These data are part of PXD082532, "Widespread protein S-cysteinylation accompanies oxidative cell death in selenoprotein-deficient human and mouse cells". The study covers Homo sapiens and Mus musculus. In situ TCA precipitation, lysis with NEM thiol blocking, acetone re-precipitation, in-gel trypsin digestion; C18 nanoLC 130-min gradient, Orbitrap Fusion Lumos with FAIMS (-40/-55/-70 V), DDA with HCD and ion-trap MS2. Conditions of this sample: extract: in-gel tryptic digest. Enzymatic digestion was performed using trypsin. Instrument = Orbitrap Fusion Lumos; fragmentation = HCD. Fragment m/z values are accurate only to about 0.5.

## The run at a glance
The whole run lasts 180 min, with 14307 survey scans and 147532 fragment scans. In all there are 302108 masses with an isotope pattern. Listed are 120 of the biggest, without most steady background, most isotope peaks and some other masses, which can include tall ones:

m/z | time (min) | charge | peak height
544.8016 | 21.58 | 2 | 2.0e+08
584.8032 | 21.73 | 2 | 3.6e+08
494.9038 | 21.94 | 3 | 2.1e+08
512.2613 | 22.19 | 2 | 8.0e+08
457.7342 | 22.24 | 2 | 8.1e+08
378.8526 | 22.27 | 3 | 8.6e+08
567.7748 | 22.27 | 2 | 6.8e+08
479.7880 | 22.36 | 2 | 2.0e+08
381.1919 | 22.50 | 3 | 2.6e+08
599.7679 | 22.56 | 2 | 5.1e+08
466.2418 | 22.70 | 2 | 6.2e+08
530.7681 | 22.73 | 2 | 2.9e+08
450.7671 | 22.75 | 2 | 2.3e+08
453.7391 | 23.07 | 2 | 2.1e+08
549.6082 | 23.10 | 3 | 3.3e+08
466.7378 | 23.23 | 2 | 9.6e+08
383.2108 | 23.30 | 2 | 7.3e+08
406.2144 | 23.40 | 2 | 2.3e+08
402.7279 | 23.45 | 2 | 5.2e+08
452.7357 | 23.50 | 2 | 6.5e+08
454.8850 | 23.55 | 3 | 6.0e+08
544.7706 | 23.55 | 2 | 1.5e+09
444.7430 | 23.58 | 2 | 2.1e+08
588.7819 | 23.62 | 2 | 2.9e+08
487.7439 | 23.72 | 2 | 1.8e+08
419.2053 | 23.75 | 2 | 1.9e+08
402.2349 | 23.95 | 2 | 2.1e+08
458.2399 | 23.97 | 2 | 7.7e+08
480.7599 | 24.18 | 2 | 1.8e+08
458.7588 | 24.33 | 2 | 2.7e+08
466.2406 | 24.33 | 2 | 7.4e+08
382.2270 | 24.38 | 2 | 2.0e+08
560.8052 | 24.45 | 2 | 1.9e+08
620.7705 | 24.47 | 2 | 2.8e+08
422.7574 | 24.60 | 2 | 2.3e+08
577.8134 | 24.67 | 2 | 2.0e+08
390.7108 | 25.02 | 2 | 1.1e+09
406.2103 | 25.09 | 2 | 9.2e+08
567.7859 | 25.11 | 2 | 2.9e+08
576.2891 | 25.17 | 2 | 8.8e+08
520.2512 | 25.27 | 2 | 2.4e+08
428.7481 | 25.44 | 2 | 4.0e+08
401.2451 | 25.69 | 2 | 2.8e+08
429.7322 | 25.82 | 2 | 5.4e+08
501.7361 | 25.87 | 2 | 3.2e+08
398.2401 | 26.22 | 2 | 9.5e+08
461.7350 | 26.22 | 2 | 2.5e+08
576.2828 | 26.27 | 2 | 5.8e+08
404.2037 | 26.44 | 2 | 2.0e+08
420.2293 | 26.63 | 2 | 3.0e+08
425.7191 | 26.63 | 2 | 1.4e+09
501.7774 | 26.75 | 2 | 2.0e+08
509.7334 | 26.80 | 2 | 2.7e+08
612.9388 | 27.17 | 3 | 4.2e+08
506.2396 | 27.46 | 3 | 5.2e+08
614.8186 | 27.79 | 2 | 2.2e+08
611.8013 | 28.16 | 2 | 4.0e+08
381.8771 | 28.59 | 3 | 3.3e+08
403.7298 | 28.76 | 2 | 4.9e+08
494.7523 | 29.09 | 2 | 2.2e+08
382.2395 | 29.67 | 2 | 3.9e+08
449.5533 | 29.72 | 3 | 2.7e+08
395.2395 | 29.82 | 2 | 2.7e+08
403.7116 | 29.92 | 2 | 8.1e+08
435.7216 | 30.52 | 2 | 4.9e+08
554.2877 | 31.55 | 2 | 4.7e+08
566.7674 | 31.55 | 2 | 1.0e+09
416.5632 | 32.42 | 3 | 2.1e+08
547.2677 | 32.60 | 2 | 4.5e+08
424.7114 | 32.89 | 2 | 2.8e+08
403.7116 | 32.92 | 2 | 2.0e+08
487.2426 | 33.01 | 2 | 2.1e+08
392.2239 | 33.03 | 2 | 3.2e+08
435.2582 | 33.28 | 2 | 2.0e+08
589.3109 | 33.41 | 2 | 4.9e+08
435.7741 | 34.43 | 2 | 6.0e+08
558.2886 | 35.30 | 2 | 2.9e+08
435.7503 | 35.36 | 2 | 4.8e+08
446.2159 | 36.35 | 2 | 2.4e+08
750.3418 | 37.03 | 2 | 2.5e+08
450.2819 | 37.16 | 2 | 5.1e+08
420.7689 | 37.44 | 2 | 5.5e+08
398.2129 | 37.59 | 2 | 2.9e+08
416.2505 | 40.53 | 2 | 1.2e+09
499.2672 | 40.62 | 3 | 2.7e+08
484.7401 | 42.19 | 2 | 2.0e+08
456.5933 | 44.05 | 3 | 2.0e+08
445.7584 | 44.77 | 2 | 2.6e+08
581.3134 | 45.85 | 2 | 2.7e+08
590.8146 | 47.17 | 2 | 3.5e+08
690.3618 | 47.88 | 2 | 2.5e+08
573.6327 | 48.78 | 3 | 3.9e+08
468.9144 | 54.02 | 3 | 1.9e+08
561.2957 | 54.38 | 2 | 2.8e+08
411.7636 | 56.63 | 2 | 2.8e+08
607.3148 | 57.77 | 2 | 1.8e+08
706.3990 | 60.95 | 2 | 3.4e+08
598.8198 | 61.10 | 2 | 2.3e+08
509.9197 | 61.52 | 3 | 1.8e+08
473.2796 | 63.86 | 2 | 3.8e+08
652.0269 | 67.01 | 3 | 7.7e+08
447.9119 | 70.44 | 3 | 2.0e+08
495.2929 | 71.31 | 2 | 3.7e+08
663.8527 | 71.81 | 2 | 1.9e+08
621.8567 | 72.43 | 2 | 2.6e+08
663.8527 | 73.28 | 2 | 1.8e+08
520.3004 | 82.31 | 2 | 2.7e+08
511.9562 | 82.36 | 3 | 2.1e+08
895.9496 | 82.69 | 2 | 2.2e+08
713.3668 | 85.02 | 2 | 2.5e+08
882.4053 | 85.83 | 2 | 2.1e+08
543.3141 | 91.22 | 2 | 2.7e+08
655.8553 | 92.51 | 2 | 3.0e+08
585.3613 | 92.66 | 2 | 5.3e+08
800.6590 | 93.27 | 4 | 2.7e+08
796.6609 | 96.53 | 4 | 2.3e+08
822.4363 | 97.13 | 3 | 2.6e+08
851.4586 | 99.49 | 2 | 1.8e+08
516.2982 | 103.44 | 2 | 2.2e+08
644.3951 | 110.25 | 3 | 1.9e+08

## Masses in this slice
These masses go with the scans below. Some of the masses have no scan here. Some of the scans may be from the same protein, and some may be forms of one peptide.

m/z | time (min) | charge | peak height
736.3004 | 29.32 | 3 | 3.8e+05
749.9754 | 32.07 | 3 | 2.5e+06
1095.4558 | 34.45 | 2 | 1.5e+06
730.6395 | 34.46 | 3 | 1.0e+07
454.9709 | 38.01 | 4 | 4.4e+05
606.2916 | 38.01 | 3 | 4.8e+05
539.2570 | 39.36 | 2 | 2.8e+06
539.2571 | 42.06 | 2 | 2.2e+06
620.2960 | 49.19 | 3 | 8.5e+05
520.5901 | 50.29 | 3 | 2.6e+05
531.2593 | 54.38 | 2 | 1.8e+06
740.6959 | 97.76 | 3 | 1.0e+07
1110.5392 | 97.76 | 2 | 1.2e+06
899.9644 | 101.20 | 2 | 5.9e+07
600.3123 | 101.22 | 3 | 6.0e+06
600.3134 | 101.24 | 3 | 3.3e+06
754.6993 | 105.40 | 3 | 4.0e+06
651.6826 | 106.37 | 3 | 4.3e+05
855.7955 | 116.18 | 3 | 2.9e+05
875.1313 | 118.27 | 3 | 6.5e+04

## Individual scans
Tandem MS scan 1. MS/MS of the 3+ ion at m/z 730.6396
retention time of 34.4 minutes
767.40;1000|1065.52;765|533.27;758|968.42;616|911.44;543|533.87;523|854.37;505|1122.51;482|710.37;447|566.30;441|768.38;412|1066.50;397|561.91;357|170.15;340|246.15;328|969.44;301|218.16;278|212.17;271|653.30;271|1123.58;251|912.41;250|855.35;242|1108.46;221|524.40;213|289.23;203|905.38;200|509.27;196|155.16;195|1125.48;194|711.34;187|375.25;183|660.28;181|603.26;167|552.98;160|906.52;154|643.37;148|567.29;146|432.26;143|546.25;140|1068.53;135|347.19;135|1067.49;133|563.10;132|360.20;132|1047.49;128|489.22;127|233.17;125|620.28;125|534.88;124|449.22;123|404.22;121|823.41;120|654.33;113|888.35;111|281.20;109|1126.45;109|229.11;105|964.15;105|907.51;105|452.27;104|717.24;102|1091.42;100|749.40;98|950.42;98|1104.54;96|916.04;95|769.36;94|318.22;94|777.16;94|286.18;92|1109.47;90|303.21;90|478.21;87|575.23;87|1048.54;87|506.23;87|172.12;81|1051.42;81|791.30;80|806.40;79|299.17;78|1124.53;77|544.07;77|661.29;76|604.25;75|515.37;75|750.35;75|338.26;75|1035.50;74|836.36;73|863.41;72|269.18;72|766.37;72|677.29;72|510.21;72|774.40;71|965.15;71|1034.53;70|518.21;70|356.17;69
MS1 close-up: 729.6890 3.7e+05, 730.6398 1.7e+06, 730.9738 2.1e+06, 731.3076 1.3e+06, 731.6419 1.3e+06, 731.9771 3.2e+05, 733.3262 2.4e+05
Marked peaks: 289.23 y3; 452.27 y4; 509.27 y5; 566.30 y6; 653.30 y7; 710.37 y8; 767.40 y9; 854.37 y10; 911.44 y11; 968.42 y12; 1065.52 y13; 533.27 y13^2; 1122.51 y14; 561.91 y14^2; 643.37 y15^2; 916.04 y21^2; 246.15 b2; 303.21 b3; 360.20 b4; 620.28 b6; 677.29 b7; 791.30 b9; 905.38 b10; 1068.53 b11; 1125.48 b12; 749.40 y9-H2O; 836.36 y10-H2O; 774.40 b9-NH3; 888.35 b10-NH3; 1051.42 b11-NH3; 218.16 a2; 229.11 b2-NH3 or b5^2; 510.21 y5 iso1; 567.29 y6 iso1; 654.33 y7 iso1; 711.34 y8 iso1; 768.38 y9 iso1; 855.35 y10 iso1; 912.41 y11 iso1; 969.44 y12 iso1; 1066.50 y13 iso1; 1123.58 y14 iso1; 1126.45 b12 iso1
Peptide call: NMGGPYGGGNYGPGGSGGSGGYGGR (99%)

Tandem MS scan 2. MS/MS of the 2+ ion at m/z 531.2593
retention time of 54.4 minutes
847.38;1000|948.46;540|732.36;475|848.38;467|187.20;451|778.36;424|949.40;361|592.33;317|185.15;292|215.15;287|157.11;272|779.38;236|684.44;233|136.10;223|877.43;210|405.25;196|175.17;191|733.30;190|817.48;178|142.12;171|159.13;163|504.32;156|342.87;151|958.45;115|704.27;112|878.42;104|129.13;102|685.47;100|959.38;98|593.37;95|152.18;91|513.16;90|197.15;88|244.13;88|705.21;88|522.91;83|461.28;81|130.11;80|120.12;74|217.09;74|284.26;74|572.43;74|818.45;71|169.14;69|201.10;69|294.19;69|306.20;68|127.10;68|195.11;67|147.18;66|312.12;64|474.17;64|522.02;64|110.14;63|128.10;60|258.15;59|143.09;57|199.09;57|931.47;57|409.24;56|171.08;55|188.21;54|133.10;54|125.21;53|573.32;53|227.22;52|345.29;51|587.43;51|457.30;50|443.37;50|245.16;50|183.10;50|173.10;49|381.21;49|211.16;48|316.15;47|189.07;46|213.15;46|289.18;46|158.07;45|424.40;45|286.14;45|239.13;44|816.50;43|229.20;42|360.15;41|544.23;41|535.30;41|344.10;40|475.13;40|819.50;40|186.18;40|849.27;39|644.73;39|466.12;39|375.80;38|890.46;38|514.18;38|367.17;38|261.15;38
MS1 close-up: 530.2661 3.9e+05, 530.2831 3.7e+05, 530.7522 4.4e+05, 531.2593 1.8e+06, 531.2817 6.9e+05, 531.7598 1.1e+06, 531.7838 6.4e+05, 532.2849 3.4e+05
Marked peaks: 175.17 y1; 306.20 y2; 405.25 y3; 504.32 y4; 732.36 y5; 847.38 y6; 948.46 y7; 215.15 b2; 157.11 y1-H2O; 289.18 y2-NH3; 931.47 y7-NH3; 197.15 b2-H2O; 312.12 b3-H2O; 187.20 a2; 733.30 y5 iso1; 848.38 y6 iso1; 949.40 y7 iso1
Peptide call: LTDC(+125.05)VVMR (99%)

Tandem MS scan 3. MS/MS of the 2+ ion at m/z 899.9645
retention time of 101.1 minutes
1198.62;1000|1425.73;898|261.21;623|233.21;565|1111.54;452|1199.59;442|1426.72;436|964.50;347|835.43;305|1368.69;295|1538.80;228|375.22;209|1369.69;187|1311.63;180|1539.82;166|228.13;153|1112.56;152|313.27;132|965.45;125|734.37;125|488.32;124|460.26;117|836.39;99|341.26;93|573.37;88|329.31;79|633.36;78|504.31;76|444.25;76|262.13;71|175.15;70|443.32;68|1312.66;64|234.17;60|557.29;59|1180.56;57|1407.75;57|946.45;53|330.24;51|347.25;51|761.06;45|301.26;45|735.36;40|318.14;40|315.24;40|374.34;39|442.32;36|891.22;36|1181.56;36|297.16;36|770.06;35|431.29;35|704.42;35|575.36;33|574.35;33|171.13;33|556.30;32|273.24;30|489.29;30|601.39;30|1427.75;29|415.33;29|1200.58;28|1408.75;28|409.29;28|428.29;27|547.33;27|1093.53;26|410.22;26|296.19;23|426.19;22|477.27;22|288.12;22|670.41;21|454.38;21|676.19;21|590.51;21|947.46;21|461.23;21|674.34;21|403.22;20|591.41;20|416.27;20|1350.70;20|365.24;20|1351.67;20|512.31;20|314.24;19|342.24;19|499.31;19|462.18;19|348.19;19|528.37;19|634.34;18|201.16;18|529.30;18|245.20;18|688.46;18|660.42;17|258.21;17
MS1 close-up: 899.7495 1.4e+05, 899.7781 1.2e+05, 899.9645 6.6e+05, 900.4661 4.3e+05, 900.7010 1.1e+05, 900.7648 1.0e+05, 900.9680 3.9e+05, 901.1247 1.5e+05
Marked peaks: 175.15 y1; 288.12 y2; 375.22 y3; 504.31 y4; 633.36 y5; 734.37 y6; 835.43 y7; 964.50 y8; 1111.54 y9; 556.30 y9^2; 1198.62 y10; 1311.63 y11; 1368.69 y12; 1425.73 y13; 1538.80 y14; 770.06 y14^2; 261.21 b2; 374.34 b3; 431.29 b4; 488.32 b5; 601.39 b6; 688.46 b7; 1093.53 y9-H2O; 1180.56 y10-H2O; 1350.70 y12-H2O; 670.41 b7-H2O; 233.21 a2; 403.22 a4; 460.26 a5; 573.37 a6; 489.29 b5 iso1; 634.34 y5 iso1; 735.36 y6 iso1; 836.39 y7 iso1; 965.45 y8 iso1; 1112.56 y9 iso1; 1199.59 y10 iso1; 1312.66 y11 iso1; 1369.69 y12 iso1; 1426.72 y13 iso1; 1539.82 y14 iso1
Peptide call: LFIGGLSFETTEESLR (99%)

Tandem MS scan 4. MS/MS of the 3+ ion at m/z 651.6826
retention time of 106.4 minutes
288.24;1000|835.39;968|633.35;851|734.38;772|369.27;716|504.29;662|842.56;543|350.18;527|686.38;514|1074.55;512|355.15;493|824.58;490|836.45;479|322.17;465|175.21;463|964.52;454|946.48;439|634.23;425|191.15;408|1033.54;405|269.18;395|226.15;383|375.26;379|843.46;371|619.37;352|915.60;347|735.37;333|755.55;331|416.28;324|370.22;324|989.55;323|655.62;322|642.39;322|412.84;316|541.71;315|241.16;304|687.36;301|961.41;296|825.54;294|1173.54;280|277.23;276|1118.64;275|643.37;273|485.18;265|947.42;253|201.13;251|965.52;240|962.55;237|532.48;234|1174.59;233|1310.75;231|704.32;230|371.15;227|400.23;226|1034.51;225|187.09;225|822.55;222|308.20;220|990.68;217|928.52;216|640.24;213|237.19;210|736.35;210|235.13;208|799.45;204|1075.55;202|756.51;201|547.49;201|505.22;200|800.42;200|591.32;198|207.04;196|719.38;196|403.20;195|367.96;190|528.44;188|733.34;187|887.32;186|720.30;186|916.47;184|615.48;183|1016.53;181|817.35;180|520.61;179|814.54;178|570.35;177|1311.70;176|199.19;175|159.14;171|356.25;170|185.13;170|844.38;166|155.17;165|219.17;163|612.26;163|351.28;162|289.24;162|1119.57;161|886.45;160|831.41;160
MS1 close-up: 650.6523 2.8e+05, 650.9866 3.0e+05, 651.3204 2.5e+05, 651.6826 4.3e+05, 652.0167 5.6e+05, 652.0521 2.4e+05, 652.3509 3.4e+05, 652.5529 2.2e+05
Relative to scan 3, the neutral mass is about 154.11 Da heavier. Recurring here: scan 3's y1, y2, y3, y4, y5, y6, y7 and y8. Shifted by that mass: that scan's b3 to 528.44 (b4 here), b5 to 642.39 (b6 here), b6 to 755.55 (b7 here), b7 to 842.56 (b8 here).
Marked peaks: 175.21 y1; 288.24 y2; 375.26 y3; 504.29 y4; 633.35 y5; 734.38 y6; 367.96 y6^2; 835.39 y7; 964.52 y8; 155.17 b1; 528.44 b4; 642.39 b6; 755.55 b7; 842.56 b8; 989.55 b9; 1118.64 b10; 505.22 y4 iso1; 634.23 y5 iso1; 735.37 y6 iso1; 756.51 b7 iso1; 836.45 y7 iso1; 965.52 y8 iso1; 990.68 b9 iso1; 1119.57 b10 iso1
Peptide call: (+26.02)-KLFIGGLSFETTEESLR (75%)

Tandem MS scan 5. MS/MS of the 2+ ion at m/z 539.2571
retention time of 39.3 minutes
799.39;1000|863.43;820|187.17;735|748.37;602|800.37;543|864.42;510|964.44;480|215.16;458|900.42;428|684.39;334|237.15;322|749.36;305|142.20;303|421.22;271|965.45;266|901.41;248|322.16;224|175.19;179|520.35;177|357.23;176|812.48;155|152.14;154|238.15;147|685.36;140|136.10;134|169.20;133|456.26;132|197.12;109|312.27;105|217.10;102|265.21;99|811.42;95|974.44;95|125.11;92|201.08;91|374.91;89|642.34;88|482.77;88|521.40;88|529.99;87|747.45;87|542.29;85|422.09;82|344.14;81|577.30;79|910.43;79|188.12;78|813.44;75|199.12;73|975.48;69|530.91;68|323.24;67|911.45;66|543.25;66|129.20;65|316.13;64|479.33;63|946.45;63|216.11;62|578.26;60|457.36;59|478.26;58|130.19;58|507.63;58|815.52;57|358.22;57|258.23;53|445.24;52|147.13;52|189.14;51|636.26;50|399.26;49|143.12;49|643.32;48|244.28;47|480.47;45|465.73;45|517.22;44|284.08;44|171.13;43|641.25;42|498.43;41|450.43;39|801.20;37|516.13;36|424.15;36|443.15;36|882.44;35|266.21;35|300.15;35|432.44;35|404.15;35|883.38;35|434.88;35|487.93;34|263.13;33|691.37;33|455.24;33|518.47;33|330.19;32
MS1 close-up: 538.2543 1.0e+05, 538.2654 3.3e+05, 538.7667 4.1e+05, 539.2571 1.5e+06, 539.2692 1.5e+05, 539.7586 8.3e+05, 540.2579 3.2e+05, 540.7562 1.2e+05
Against scan 2, the neutral mass is about 16.00 Da heavier. Recurring here: scan 2's b2 and y1. Moved by the same mass: scan 2's y2 to 322.16, y3 to 421.22, y4 to 520.35, y5 to 748.37, y6 to 863.43.
Marked peaks: 175.19 y1; 322.16 y2; 421.22 y3; 520.35 y4; 748.37 y5; 374.91 y5^2; 863.43 y6; 964.44 y7; 482.77 y7^2; 215.16 b2; 330.19 b3; 946.45 y7-H2O; 197.12 b2-H2O; 312.27 b3-H2O; 187.17 a2; 422.09 y3 iso1; 749.36 y5 iso1; 864.42 y6 iso1; 965.45 y7 iso1
Peptide call: LTDC(+125.05)VVM(+15.99)R (99%)

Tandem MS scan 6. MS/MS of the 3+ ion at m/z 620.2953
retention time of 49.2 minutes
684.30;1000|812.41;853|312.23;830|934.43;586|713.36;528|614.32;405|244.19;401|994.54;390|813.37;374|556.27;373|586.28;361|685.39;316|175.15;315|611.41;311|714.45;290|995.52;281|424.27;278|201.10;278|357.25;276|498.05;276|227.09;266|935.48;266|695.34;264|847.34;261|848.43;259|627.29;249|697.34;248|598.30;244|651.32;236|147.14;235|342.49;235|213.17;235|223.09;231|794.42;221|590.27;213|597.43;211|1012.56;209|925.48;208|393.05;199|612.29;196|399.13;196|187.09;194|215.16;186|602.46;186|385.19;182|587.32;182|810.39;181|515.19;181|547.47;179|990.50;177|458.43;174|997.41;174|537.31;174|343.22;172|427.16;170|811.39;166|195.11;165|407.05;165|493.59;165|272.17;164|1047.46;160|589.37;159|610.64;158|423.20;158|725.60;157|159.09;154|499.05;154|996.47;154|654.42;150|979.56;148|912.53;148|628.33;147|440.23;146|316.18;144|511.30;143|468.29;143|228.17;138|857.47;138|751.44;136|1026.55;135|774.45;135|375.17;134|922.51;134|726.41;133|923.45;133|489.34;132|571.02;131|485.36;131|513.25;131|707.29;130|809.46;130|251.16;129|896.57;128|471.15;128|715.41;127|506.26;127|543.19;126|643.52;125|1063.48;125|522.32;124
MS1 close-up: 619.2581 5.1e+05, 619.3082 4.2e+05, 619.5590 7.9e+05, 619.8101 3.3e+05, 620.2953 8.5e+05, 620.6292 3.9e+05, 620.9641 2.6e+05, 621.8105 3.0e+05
Marked peaks: 175.15 y1; 312.23 y2; 427.16 y3; 556.27 y4; 627.29 y5; 684.30 y6; 847.34 y7; 934.43 y8; 1047.46 y9; 543.19 b4; 272.17 b4^2; 614.32 b5; 713.36 b6; 357.25 b6^2; 812.41 b7; 925.48 b8; 1012.56 b9; 774.45 b14^2; 695.34 b6-H2O; 794.42 b7-H2O; 994.54 b9-H2O; 215.16 a2; 586.28 a5; 685.39 y6 iso1; 714.45 b6 iso1; 813.37 b7 iso1; 935.48 y8 iso1; 995.52 b9-H2O iso1
Peptide call: (+42.01)-EAYHAVVLSYGAEDHR (45%)

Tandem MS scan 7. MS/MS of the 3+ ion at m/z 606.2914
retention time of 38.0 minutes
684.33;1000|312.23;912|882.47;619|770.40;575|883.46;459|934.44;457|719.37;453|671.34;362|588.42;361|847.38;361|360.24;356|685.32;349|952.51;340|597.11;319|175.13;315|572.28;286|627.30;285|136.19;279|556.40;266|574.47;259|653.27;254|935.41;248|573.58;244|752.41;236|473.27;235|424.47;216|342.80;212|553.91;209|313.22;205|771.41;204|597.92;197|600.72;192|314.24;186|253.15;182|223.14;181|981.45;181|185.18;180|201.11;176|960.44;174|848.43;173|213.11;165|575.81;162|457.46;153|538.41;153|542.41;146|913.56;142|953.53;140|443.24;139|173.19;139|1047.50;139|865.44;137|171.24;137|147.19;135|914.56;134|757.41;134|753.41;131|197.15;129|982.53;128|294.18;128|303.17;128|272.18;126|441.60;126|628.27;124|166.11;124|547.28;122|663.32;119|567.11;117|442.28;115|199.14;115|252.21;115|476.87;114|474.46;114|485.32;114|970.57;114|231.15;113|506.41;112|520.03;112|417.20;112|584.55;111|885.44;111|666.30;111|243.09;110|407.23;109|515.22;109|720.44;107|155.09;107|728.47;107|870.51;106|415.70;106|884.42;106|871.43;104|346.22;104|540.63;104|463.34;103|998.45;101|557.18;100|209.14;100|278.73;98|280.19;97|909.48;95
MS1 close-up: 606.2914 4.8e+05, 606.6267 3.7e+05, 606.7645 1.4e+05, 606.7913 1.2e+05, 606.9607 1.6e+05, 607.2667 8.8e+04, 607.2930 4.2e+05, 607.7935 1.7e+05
Marked peaks: 175.13 y1; 312.23 y2; 556.40 y4; 627.30 y5; 684.33 y6; 847.38 y7; 934.44 y8; 1047.50 y9; 201.11 b2; 572.28 b5; 671.34 b6; 770.40 b7; 442.28 b8^2; 970.57 b9; 294.18 y2-H2O; 666.30 y6-H2O; 752.41 b7-H2O; 952.51 b9-H2O; 136.19 imm. Y; 628.27 y5 iso1; 685.32 y6 iso1; 771.41 b7 iso1; 848.43 y7 iso1; 935.41 y8 iso1; 953.53 b9-H2O iso1
Peptide call: EAYHAVVLSYGAEDHR (99%)

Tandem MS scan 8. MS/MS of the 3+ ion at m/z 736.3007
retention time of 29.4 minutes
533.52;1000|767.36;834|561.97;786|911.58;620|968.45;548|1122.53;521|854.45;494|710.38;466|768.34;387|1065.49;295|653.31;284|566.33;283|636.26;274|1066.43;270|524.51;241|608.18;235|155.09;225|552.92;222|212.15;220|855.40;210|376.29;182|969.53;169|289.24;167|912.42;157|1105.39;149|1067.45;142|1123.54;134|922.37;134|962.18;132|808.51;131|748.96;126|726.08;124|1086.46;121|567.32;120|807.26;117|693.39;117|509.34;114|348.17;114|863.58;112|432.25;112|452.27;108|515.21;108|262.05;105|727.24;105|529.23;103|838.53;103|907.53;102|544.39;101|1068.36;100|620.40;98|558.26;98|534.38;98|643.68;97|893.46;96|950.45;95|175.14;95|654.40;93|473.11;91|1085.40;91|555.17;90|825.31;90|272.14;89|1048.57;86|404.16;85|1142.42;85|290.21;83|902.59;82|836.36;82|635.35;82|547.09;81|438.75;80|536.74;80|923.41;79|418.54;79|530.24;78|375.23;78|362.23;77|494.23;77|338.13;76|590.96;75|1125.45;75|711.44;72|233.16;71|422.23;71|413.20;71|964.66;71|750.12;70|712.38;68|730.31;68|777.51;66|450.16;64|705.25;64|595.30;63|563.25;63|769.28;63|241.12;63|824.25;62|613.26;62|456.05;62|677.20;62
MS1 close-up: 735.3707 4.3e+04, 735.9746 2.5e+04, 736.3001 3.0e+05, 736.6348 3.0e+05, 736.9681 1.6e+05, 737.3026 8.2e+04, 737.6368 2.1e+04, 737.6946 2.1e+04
Relative to scan 1, the neutral mass is about 16.98 Da heavier. Shared peaks include scan 1's y9, y10, y11, y12, y13, y13^2, y14 and y14^2. Moved by the same mass: scan 1's b10 to 922.37, b11 to 1085.40, b12 to 1142.42.
Marked peaks: 175.14 y1; 289.24 y3; 452.27 y4; 509.34 y5; 566.33 y6; 653.31 y7; 710.38 y8; 767.36 y9; 854.45 y10; 911.58 y11; 968.45 y12; 1065.49 y13; 533.52 y13^2; 1122.53 y14; 561.97 y14^2; 262.05 b2; 636.26 b6; 807.26 b9; 922.37 b10; 1085.40 b11; 1142.42 b12; 620.40 b13^2; 677.20 b15^2; 272.14 y3-NH3; 635.35 y7-H2O; 836.36 y10-H2O; 893.46 y11-H2O; 777.51 y19-H2O^2; 1125.45 b12-NH3; 348.17 a4; 567.32 y6 iso1; 654.40 y7 iso1; 711.44 y8 iso1; 768.34 y9 iso1; 855.40 y10 iso1; 912.42 y11 iso1; 923.41 b10 iso1; 969.53 y12 iso1; 1123.54 y14 iso1
Peptide call: NM(+15.99)GGPYGGGN(+0.98)YGPGGSGGSGGYGGR (90%)

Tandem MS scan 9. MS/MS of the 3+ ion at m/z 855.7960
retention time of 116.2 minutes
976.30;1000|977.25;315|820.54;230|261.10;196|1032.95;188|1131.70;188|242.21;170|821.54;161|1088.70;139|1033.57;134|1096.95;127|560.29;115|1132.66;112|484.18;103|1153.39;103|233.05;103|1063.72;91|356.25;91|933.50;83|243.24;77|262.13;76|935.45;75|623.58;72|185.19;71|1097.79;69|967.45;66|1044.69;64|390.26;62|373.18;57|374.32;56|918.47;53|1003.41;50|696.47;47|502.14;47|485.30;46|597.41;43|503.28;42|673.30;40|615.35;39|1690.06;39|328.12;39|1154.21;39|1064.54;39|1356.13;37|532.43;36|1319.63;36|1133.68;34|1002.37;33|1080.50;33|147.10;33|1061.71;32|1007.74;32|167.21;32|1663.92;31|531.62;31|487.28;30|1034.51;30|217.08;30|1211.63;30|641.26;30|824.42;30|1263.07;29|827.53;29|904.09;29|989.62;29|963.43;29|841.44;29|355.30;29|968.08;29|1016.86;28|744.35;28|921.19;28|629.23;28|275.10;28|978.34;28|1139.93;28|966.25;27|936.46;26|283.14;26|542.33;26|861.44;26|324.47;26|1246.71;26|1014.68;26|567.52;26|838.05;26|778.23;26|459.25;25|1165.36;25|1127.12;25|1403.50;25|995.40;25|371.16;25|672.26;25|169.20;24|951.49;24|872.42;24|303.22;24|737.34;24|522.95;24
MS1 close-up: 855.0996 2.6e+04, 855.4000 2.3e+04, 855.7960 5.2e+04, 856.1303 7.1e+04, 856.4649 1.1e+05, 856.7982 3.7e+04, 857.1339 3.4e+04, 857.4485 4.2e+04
Marked peaks: 147.10 y1; 390.26 y3; 560.29 y5; 673.30 y6; 820.54 y7; 935.45 y8; 1131.70 y10; 1246.71 y11; 976.30 y18^2; 1032.95 y19^2; 1096.95 y20^2; 1153.39 y21^2; 261.10 b2; 502.14 b4; 615.35 b5; 1088.70 b20^2; 373.18 y3-NH3; 542.33 y5-H2O; 356.25 b3-H2O; 484.18 b4-H2O; 233.05 a2; 936.46 y8 iso1; 1132.66 y10 iso1
Peptide call: EMIQLPGARPILDPVDFLGLQDK (99%)

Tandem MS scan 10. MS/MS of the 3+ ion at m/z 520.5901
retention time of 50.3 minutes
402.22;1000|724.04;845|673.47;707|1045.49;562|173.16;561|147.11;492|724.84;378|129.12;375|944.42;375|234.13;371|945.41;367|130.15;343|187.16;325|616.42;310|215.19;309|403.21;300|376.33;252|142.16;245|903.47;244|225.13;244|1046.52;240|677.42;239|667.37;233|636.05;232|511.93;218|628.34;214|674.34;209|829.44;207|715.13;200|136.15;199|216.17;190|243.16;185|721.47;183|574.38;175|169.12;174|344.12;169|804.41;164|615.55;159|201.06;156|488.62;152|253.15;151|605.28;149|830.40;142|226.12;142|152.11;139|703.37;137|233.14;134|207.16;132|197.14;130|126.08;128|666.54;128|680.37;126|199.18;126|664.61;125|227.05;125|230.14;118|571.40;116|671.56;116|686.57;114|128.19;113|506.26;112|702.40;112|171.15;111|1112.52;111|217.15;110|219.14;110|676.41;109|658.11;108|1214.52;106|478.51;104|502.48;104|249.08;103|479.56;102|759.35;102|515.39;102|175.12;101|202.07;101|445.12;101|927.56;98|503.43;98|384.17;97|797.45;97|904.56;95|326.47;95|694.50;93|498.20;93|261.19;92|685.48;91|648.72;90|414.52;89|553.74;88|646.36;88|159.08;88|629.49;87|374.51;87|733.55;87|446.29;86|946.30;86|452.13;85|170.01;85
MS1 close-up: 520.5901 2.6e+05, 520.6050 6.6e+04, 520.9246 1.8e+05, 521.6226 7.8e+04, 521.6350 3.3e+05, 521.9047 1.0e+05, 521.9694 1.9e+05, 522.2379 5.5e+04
Relative to scan 2, the neutral mass is about 498.24 Da heavier. Recurring here: scan 2's b2. Shifted by that mass: scan 2's y2 to 804.41 (y7 here), y3 to 903.47 (y8 here).
Marked peaks: 147.11 y1; 234.13 y2; 402.22 y4; 804.41 y7; 903.47 y8; 673.47 y11^2; 724.04 y12^2; 215.19 b2; 628.34 b10^2; 129.12 y1-H2O; 197.14 b2-H2O; 187.16 a2; 403.21 y4 iso1; 904.56 y8 iso1
Peptide call: LTDC(+125.05)VVMRDPASK (99%)

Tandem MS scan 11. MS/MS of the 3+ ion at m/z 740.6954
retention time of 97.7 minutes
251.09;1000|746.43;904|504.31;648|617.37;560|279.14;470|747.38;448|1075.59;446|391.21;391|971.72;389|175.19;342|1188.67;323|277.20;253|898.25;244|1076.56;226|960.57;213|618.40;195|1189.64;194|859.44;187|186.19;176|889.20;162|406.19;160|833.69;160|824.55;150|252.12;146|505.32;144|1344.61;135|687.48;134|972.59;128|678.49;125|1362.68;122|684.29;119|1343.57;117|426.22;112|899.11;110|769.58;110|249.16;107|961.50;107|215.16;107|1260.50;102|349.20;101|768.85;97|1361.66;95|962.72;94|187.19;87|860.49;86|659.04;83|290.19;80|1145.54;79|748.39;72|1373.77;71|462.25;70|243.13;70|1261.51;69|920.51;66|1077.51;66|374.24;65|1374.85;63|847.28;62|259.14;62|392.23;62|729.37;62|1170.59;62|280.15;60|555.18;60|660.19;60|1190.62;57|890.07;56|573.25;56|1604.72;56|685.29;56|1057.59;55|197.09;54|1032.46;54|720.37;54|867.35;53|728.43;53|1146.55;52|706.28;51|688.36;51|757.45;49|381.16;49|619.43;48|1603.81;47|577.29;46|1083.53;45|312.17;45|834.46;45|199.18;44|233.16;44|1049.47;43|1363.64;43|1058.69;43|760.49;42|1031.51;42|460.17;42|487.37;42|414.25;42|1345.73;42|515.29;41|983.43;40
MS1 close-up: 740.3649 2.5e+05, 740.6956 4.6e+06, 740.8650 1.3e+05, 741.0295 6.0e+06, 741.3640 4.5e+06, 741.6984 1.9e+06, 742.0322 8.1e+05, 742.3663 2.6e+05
Marked peaks: 175.19 y1; 290.19 y2; 391.21 y3; 504.31 y4; 617.37 y5; 746.43 y6; 960.57 y8; 1075.59 y9; 1188.67 y10; 659.04 y11^2; 1373.77 y12; 687.48 y12^2; 768.85 y13^2; 833.69 y14^2; 898.25 y15^2; 971.72 y16^2; 279.14 b2; 426.22 b3; 555.18 b4; 684.29 b5; 847.28 b6; 1032.46 b8; 1145.54 b9; 573.25 b9^2; 1260.50 b10; 1361.66 b11; 1603.81 b13; 487.37 y4-NH3; 728.43 y6-H2O; 1057.59 y9-H2O; 678.49 y12-H2O^2; 824.55 y14-H2O^2; 889.20 y15-H2O^2; 1343.57 b11-H2O; 1344.61 b11-NH3; 251.09 a2; 392.23 y3 iso1; 505.32 y4 iso1; 618.40 y5 iso1; 685.29 b5 iso1; 747.38 y6 iso1; 961.50 y8 iso1; 1058.69 y9-H2O iso1; 1076.56 y9 iso1; 1146.55 b9 iso1; 1189.64 y10 iso1; 1261.51 b10 iso1; 1345.73 b11-NH3 iso1; 1374.85 y12 iso1; 1604.72 b13 iso1
Peptide call: DYFEEYGKIDTIEIITDR (99%)

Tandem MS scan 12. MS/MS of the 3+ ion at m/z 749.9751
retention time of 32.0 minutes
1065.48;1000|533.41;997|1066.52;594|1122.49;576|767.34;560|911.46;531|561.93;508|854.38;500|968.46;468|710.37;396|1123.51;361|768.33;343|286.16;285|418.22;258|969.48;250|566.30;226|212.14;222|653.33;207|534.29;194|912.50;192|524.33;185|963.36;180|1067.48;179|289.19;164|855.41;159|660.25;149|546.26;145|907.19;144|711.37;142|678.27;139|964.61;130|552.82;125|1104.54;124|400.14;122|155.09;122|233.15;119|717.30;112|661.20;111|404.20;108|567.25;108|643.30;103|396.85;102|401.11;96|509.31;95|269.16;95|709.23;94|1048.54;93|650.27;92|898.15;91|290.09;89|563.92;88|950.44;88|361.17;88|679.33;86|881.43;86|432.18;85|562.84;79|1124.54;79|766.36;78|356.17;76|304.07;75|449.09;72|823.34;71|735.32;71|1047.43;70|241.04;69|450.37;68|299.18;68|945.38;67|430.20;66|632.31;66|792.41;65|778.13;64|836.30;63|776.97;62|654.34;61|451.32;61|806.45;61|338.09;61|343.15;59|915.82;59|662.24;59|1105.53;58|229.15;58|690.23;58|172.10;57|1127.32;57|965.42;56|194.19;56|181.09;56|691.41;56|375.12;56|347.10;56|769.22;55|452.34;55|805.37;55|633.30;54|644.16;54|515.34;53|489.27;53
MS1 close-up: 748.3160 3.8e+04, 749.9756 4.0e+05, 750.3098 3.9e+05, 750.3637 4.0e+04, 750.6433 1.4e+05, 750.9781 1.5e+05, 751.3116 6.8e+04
Against scan 8, the neutral mass is about 41.02 Da heavier. Recurring here: scan 8's y9, y10, y11, y12, y13, y13^2, y14 and y14^2. Moved by the same mass: that scan's b10 to 963.36.
Marked peaks: 289.19 y3; 509.31 y5; 566.30 y6; 653.33 y7; 710.37 y8; 767.34 y9; 854.38 y10; 911.46 y11; 968.46 y12; 1065.48 y13; 533.41 y13^2; 1122.49 y14; 561.93 y14^2; 643.30 y15^2; 915.82 y21^2; 304.07 b2; 361.17 b3; 418.22 b4; 515.34 b5; 678.27 b6; 735.32 b7; 792.41 b8; 963.36 b10; 950.44 y12-H2O; 1104.54 y14-H2O; 552.82 y14-H2O^2; 286.16 b2-H2O; 343.15 b3-H2O; 400.14 b4-H2O; 717.30 b7-H2O; 945.38 b10-H2O; 650.27 a6; 660.25 b6-H2O or b14-H2O^2; 567.25 y6 iso1; 654.34 y7 iso1; 711.37 y8 iso1; 768.33 y9 iso1; 855.41 y10 iso1; 912.50 y11 iso1; 969.48 y12 iso1; 1066.52 y13 iso1; 1123.51 y14 iso1
Peptide call: (+42.01)-NM(+15.99)GGPYGGGNYGPGGSGGSGGYGGR (70%)

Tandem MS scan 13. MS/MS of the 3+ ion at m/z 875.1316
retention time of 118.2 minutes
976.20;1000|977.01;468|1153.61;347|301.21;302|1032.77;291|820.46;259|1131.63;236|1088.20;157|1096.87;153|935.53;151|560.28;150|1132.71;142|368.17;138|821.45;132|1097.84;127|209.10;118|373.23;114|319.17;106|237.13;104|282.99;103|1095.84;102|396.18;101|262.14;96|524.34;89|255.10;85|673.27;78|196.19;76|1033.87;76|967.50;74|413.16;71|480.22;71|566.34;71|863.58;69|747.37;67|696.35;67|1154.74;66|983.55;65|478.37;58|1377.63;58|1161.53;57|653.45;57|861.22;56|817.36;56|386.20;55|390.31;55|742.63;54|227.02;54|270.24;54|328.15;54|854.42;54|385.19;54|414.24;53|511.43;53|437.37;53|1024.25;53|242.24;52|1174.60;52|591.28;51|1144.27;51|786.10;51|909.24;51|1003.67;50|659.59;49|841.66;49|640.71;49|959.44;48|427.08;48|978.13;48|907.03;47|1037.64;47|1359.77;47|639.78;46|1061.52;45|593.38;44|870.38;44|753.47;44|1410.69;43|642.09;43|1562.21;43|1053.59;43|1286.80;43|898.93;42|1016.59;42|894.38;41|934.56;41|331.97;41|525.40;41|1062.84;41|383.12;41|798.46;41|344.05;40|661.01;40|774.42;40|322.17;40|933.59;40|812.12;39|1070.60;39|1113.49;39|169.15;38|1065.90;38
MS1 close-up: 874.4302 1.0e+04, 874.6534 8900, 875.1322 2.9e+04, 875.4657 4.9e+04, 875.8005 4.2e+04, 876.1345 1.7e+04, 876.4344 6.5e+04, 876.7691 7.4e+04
Compared with scan 9, this peptide measures about 58.01 Da heavier. The peaks in common include that scan's y3, y7, y8, y10, y20^2 and y21^2. Moved by the same mass: scan 9's b2 to 319.17.
Marked peaks: 262.14 y2; 390.31 y3; 820.46 y7; 935.53 y8; 1131.63 y10; 566.34 y10^2; 863.58 y15^2; 1096.87 y20^2; 1153.61 y21^2; 319.17 b2; 373.23 y3-NH3; 1016.59 y9-H2O; 301.21 b2-H2O; 560.28 y5 or b4; 976.20 y18^2 or b17^2; 1032.77 y19^2 or b18^2; 821.45 y7 iso1; 1132.71 y10 iso1
Peptide call: (+42.01)-EM(+15.99)IQLPGARPILDPVDFLGLQDK (90%)

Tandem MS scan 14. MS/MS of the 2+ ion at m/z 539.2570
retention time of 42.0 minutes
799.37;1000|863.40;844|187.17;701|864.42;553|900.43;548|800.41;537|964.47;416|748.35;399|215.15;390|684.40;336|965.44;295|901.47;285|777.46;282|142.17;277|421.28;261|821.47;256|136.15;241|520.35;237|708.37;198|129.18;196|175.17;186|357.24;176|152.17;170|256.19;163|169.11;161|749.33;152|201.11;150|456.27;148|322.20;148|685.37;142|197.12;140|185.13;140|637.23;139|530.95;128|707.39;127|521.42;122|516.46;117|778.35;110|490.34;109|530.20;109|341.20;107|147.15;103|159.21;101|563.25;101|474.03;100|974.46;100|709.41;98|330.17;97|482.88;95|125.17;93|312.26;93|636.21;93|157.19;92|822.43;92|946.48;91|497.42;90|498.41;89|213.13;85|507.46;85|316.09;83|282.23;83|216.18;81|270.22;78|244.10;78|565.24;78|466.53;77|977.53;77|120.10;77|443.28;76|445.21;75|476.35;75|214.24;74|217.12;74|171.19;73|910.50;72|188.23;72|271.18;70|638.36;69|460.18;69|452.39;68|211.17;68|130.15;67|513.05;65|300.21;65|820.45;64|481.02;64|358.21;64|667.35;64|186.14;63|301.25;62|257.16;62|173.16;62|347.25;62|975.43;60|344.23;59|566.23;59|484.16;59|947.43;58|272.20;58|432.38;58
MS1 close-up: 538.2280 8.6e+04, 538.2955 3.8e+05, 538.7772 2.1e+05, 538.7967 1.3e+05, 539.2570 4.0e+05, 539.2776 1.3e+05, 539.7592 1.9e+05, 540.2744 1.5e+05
The same precursor as scan 5, but 3 min later. Recurring here: that scan's y1, y2, y3, y4, y5, y6, y7 and y7^2.
Marked peaks: 175.17 y1; 322.20 y2; 421.28 y3; 520.35 y4; 748.35 y5; 863.40 y6; 432.38 y6^2; 964.47 y7; 482.88 y7^2; 215.15 b2; 330.17 b3; 157.19 y1-H2O; 946.48 y7-H2O; 197.12 b2-H2O; 312.26 b3-H2O; 187.17 a2; 749.33 y5 iso1; 864.42 y6 iso1; 965.44 y7 iso1
Peptide call: LTDC(+125.05)VVM(+15.99)R (99%)

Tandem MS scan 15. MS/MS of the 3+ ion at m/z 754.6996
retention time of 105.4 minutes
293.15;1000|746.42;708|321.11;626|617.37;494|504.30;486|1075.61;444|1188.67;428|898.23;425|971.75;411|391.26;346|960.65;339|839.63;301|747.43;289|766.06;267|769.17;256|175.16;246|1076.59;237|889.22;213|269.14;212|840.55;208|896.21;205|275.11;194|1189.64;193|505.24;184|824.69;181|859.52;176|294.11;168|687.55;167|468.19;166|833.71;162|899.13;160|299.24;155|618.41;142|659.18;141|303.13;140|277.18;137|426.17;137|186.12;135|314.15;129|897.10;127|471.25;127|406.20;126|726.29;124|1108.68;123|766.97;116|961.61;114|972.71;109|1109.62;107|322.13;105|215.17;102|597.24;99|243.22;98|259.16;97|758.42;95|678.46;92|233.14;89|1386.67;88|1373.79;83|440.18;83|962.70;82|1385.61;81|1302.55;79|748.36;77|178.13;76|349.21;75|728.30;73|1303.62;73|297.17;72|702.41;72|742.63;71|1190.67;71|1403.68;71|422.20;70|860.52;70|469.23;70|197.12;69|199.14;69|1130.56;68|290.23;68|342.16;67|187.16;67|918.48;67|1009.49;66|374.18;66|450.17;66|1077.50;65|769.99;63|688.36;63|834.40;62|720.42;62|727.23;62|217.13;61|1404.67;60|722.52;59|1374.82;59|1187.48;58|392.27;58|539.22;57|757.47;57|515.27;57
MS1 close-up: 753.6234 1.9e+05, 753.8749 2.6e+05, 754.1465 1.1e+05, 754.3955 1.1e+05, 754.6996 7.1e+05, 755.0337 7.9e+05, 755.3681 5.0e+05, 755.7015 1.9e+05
Compared with scan 11, the neutral mass is about 42.01 Da heavier. The peaks in common include that scan's y10, y11^2, y12, y12^2, y13^2, y14^2, y15^2 and y16^2. Shifted by that mass: that scan's b2 to 321.11, b3 to 468.19, b4 to 597.24, b5 to 726.29, b9 to 1187.48.
Marked peaks: 175.16 y1; 290.23 y2; 391.26 y3; 504.30 y4; 617.37 y5; 746.42 y6; 859.52 y7; 960.65 y8; 1075.61 y9; 1188.67 y10; 659.18 y11^2; 1373.79 y12; 687.55 y12^2; 769.17 y13^2; 833.71 y14^2; 898.23 y15^2; 971.75 y16^2; 321.11 b2; 468.19 b3; 597.24 b4; 299.24 b4^2; 726.29 b5; 1187.48 b9; 1302.55 b10; 1403.68 b11; 678.46 y12-H2O^2; 303.13 b2-H2O; 450.17 b3-H2O; 1385.61 b11-H2O; 293.15 a2; 440.18 a3; 889.22 b6 or y15-H2O^2; 392.27 y3 iso1; 469.23 b3 iso1; 505.24 y4 iso1; 618.41 y5 iso1; 727.23 b5 iso1; 747.43 y6 iso1; 860.52 y7 iso1; 961.61 y8 iso1; 1076.59 y9 iso1; 1189.64 y10 iso1; 1303.62 b10 iso1; 1374.82 y12 iso1; 1404.67 b11 iso1
Peptide call: (+42.01)-DYFEEYGKIDTIEIITDR (55%)

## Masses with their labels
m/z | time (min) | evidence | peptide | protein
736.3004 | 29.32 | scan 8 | NM(+15.99)GGPYGGGN(+0.98)YGPGGSGGSGGYGGR | HNRNPA2B1
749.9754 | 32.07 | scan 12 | (+42.01)-NM(+15.99)GGPYGGGNYGPGGSGGSGGYGGR (uncertain) | HNRNPA2B1, if the peptide is right
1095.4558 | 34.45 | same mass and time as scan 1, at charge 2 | NMGGPYGGGNYGPGGSGGSGGYGGR | HNRNPA2B1
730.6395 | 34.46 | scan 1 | NMGGPYGGGNYGPGGSGGSGGYGGR | HNRNPA2B1
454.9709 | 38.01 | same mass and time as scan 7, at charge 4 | EAYHAVVLSYGAEDHR | FDXR
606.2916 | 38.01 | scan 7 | EAYHAVVLSYGAEDHR | FDXR
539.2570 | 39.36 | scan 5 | LTDC(+125.05)VVM(+15.99)R | HNRNPA2B1 (or a close relative)
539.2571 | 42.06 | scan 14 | LTDC(+125.05)VVM(+15.99)R | HNRNPA2B1 (or a close relative)
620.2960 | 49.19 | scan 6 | (+42.01)-EAYHAVVLSYGAEDHR (only a guess) | FDXR, if the peptide is right
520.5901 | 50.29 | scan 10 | LTDC(+125.05)VVMRDPASK | HNRNPA2B1
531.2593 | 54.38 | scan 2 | LTDC(+125.05)VVMR | HNRNPA2B1 (or a close relative)
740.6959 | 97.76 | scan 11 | DYFEEYGKIDTIEIITDR | HNRNPA2B1
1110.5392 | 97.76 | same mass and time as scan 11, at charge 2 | DYFEEYGKIDTIEIITDR | HNRNPA2B1
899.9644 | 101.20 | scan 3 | LFIGGLSFETTEESLR | HNRNPA2B1
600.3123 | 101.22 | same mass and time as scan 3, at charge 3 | LFIGGLSFETTEESLR | HNRNPA2B1
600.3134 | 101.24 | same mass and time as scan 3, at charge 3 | LFIGGLSFETTEESLR | HNRNPA2B1
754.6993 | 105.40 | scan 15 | (+42.01)-DYFEEYGKIDTIEIITDR (uncertain) | HNRNPA2B1, if the peptide is right
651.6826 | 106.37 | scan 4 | (+26.02)-KLFIGGLSFETTEESLR (uncertain) | HNRNPA2B1, if the peptide is right
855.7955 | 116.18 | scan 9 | EMIQLPGARPILDPVDFLGLQDK | FDXR
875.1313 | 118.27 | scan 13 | (+42.01)-EM(+15.99)IQLPGARPILDPVDFLGLQDK | FDXR

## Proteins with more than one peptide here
- Scans 1, 2, 3, 5, 8, 10, 11 and 14: 5 peptides of Heterogeneous nuclear ribonucleoproteins A2/B1 (HNRNPA2B1, P22626, Homo sapiens). These scans cover residues 23-38, 47-59, 130-147 and 326-350 of its 353 residues. 1 of the peptides could also come from a close relative. Scans 4, 12 and 15 may belong here too.
- Scans 7, 9 and 13: 2 peptides of NADPH:adrenodoxin oxidoreductase, mitochondrial (FDXR, P22570, Homo sapiens). These scans cover residues 124-139 and 243-265 of its 491 residues. Scan 6 may belong here too.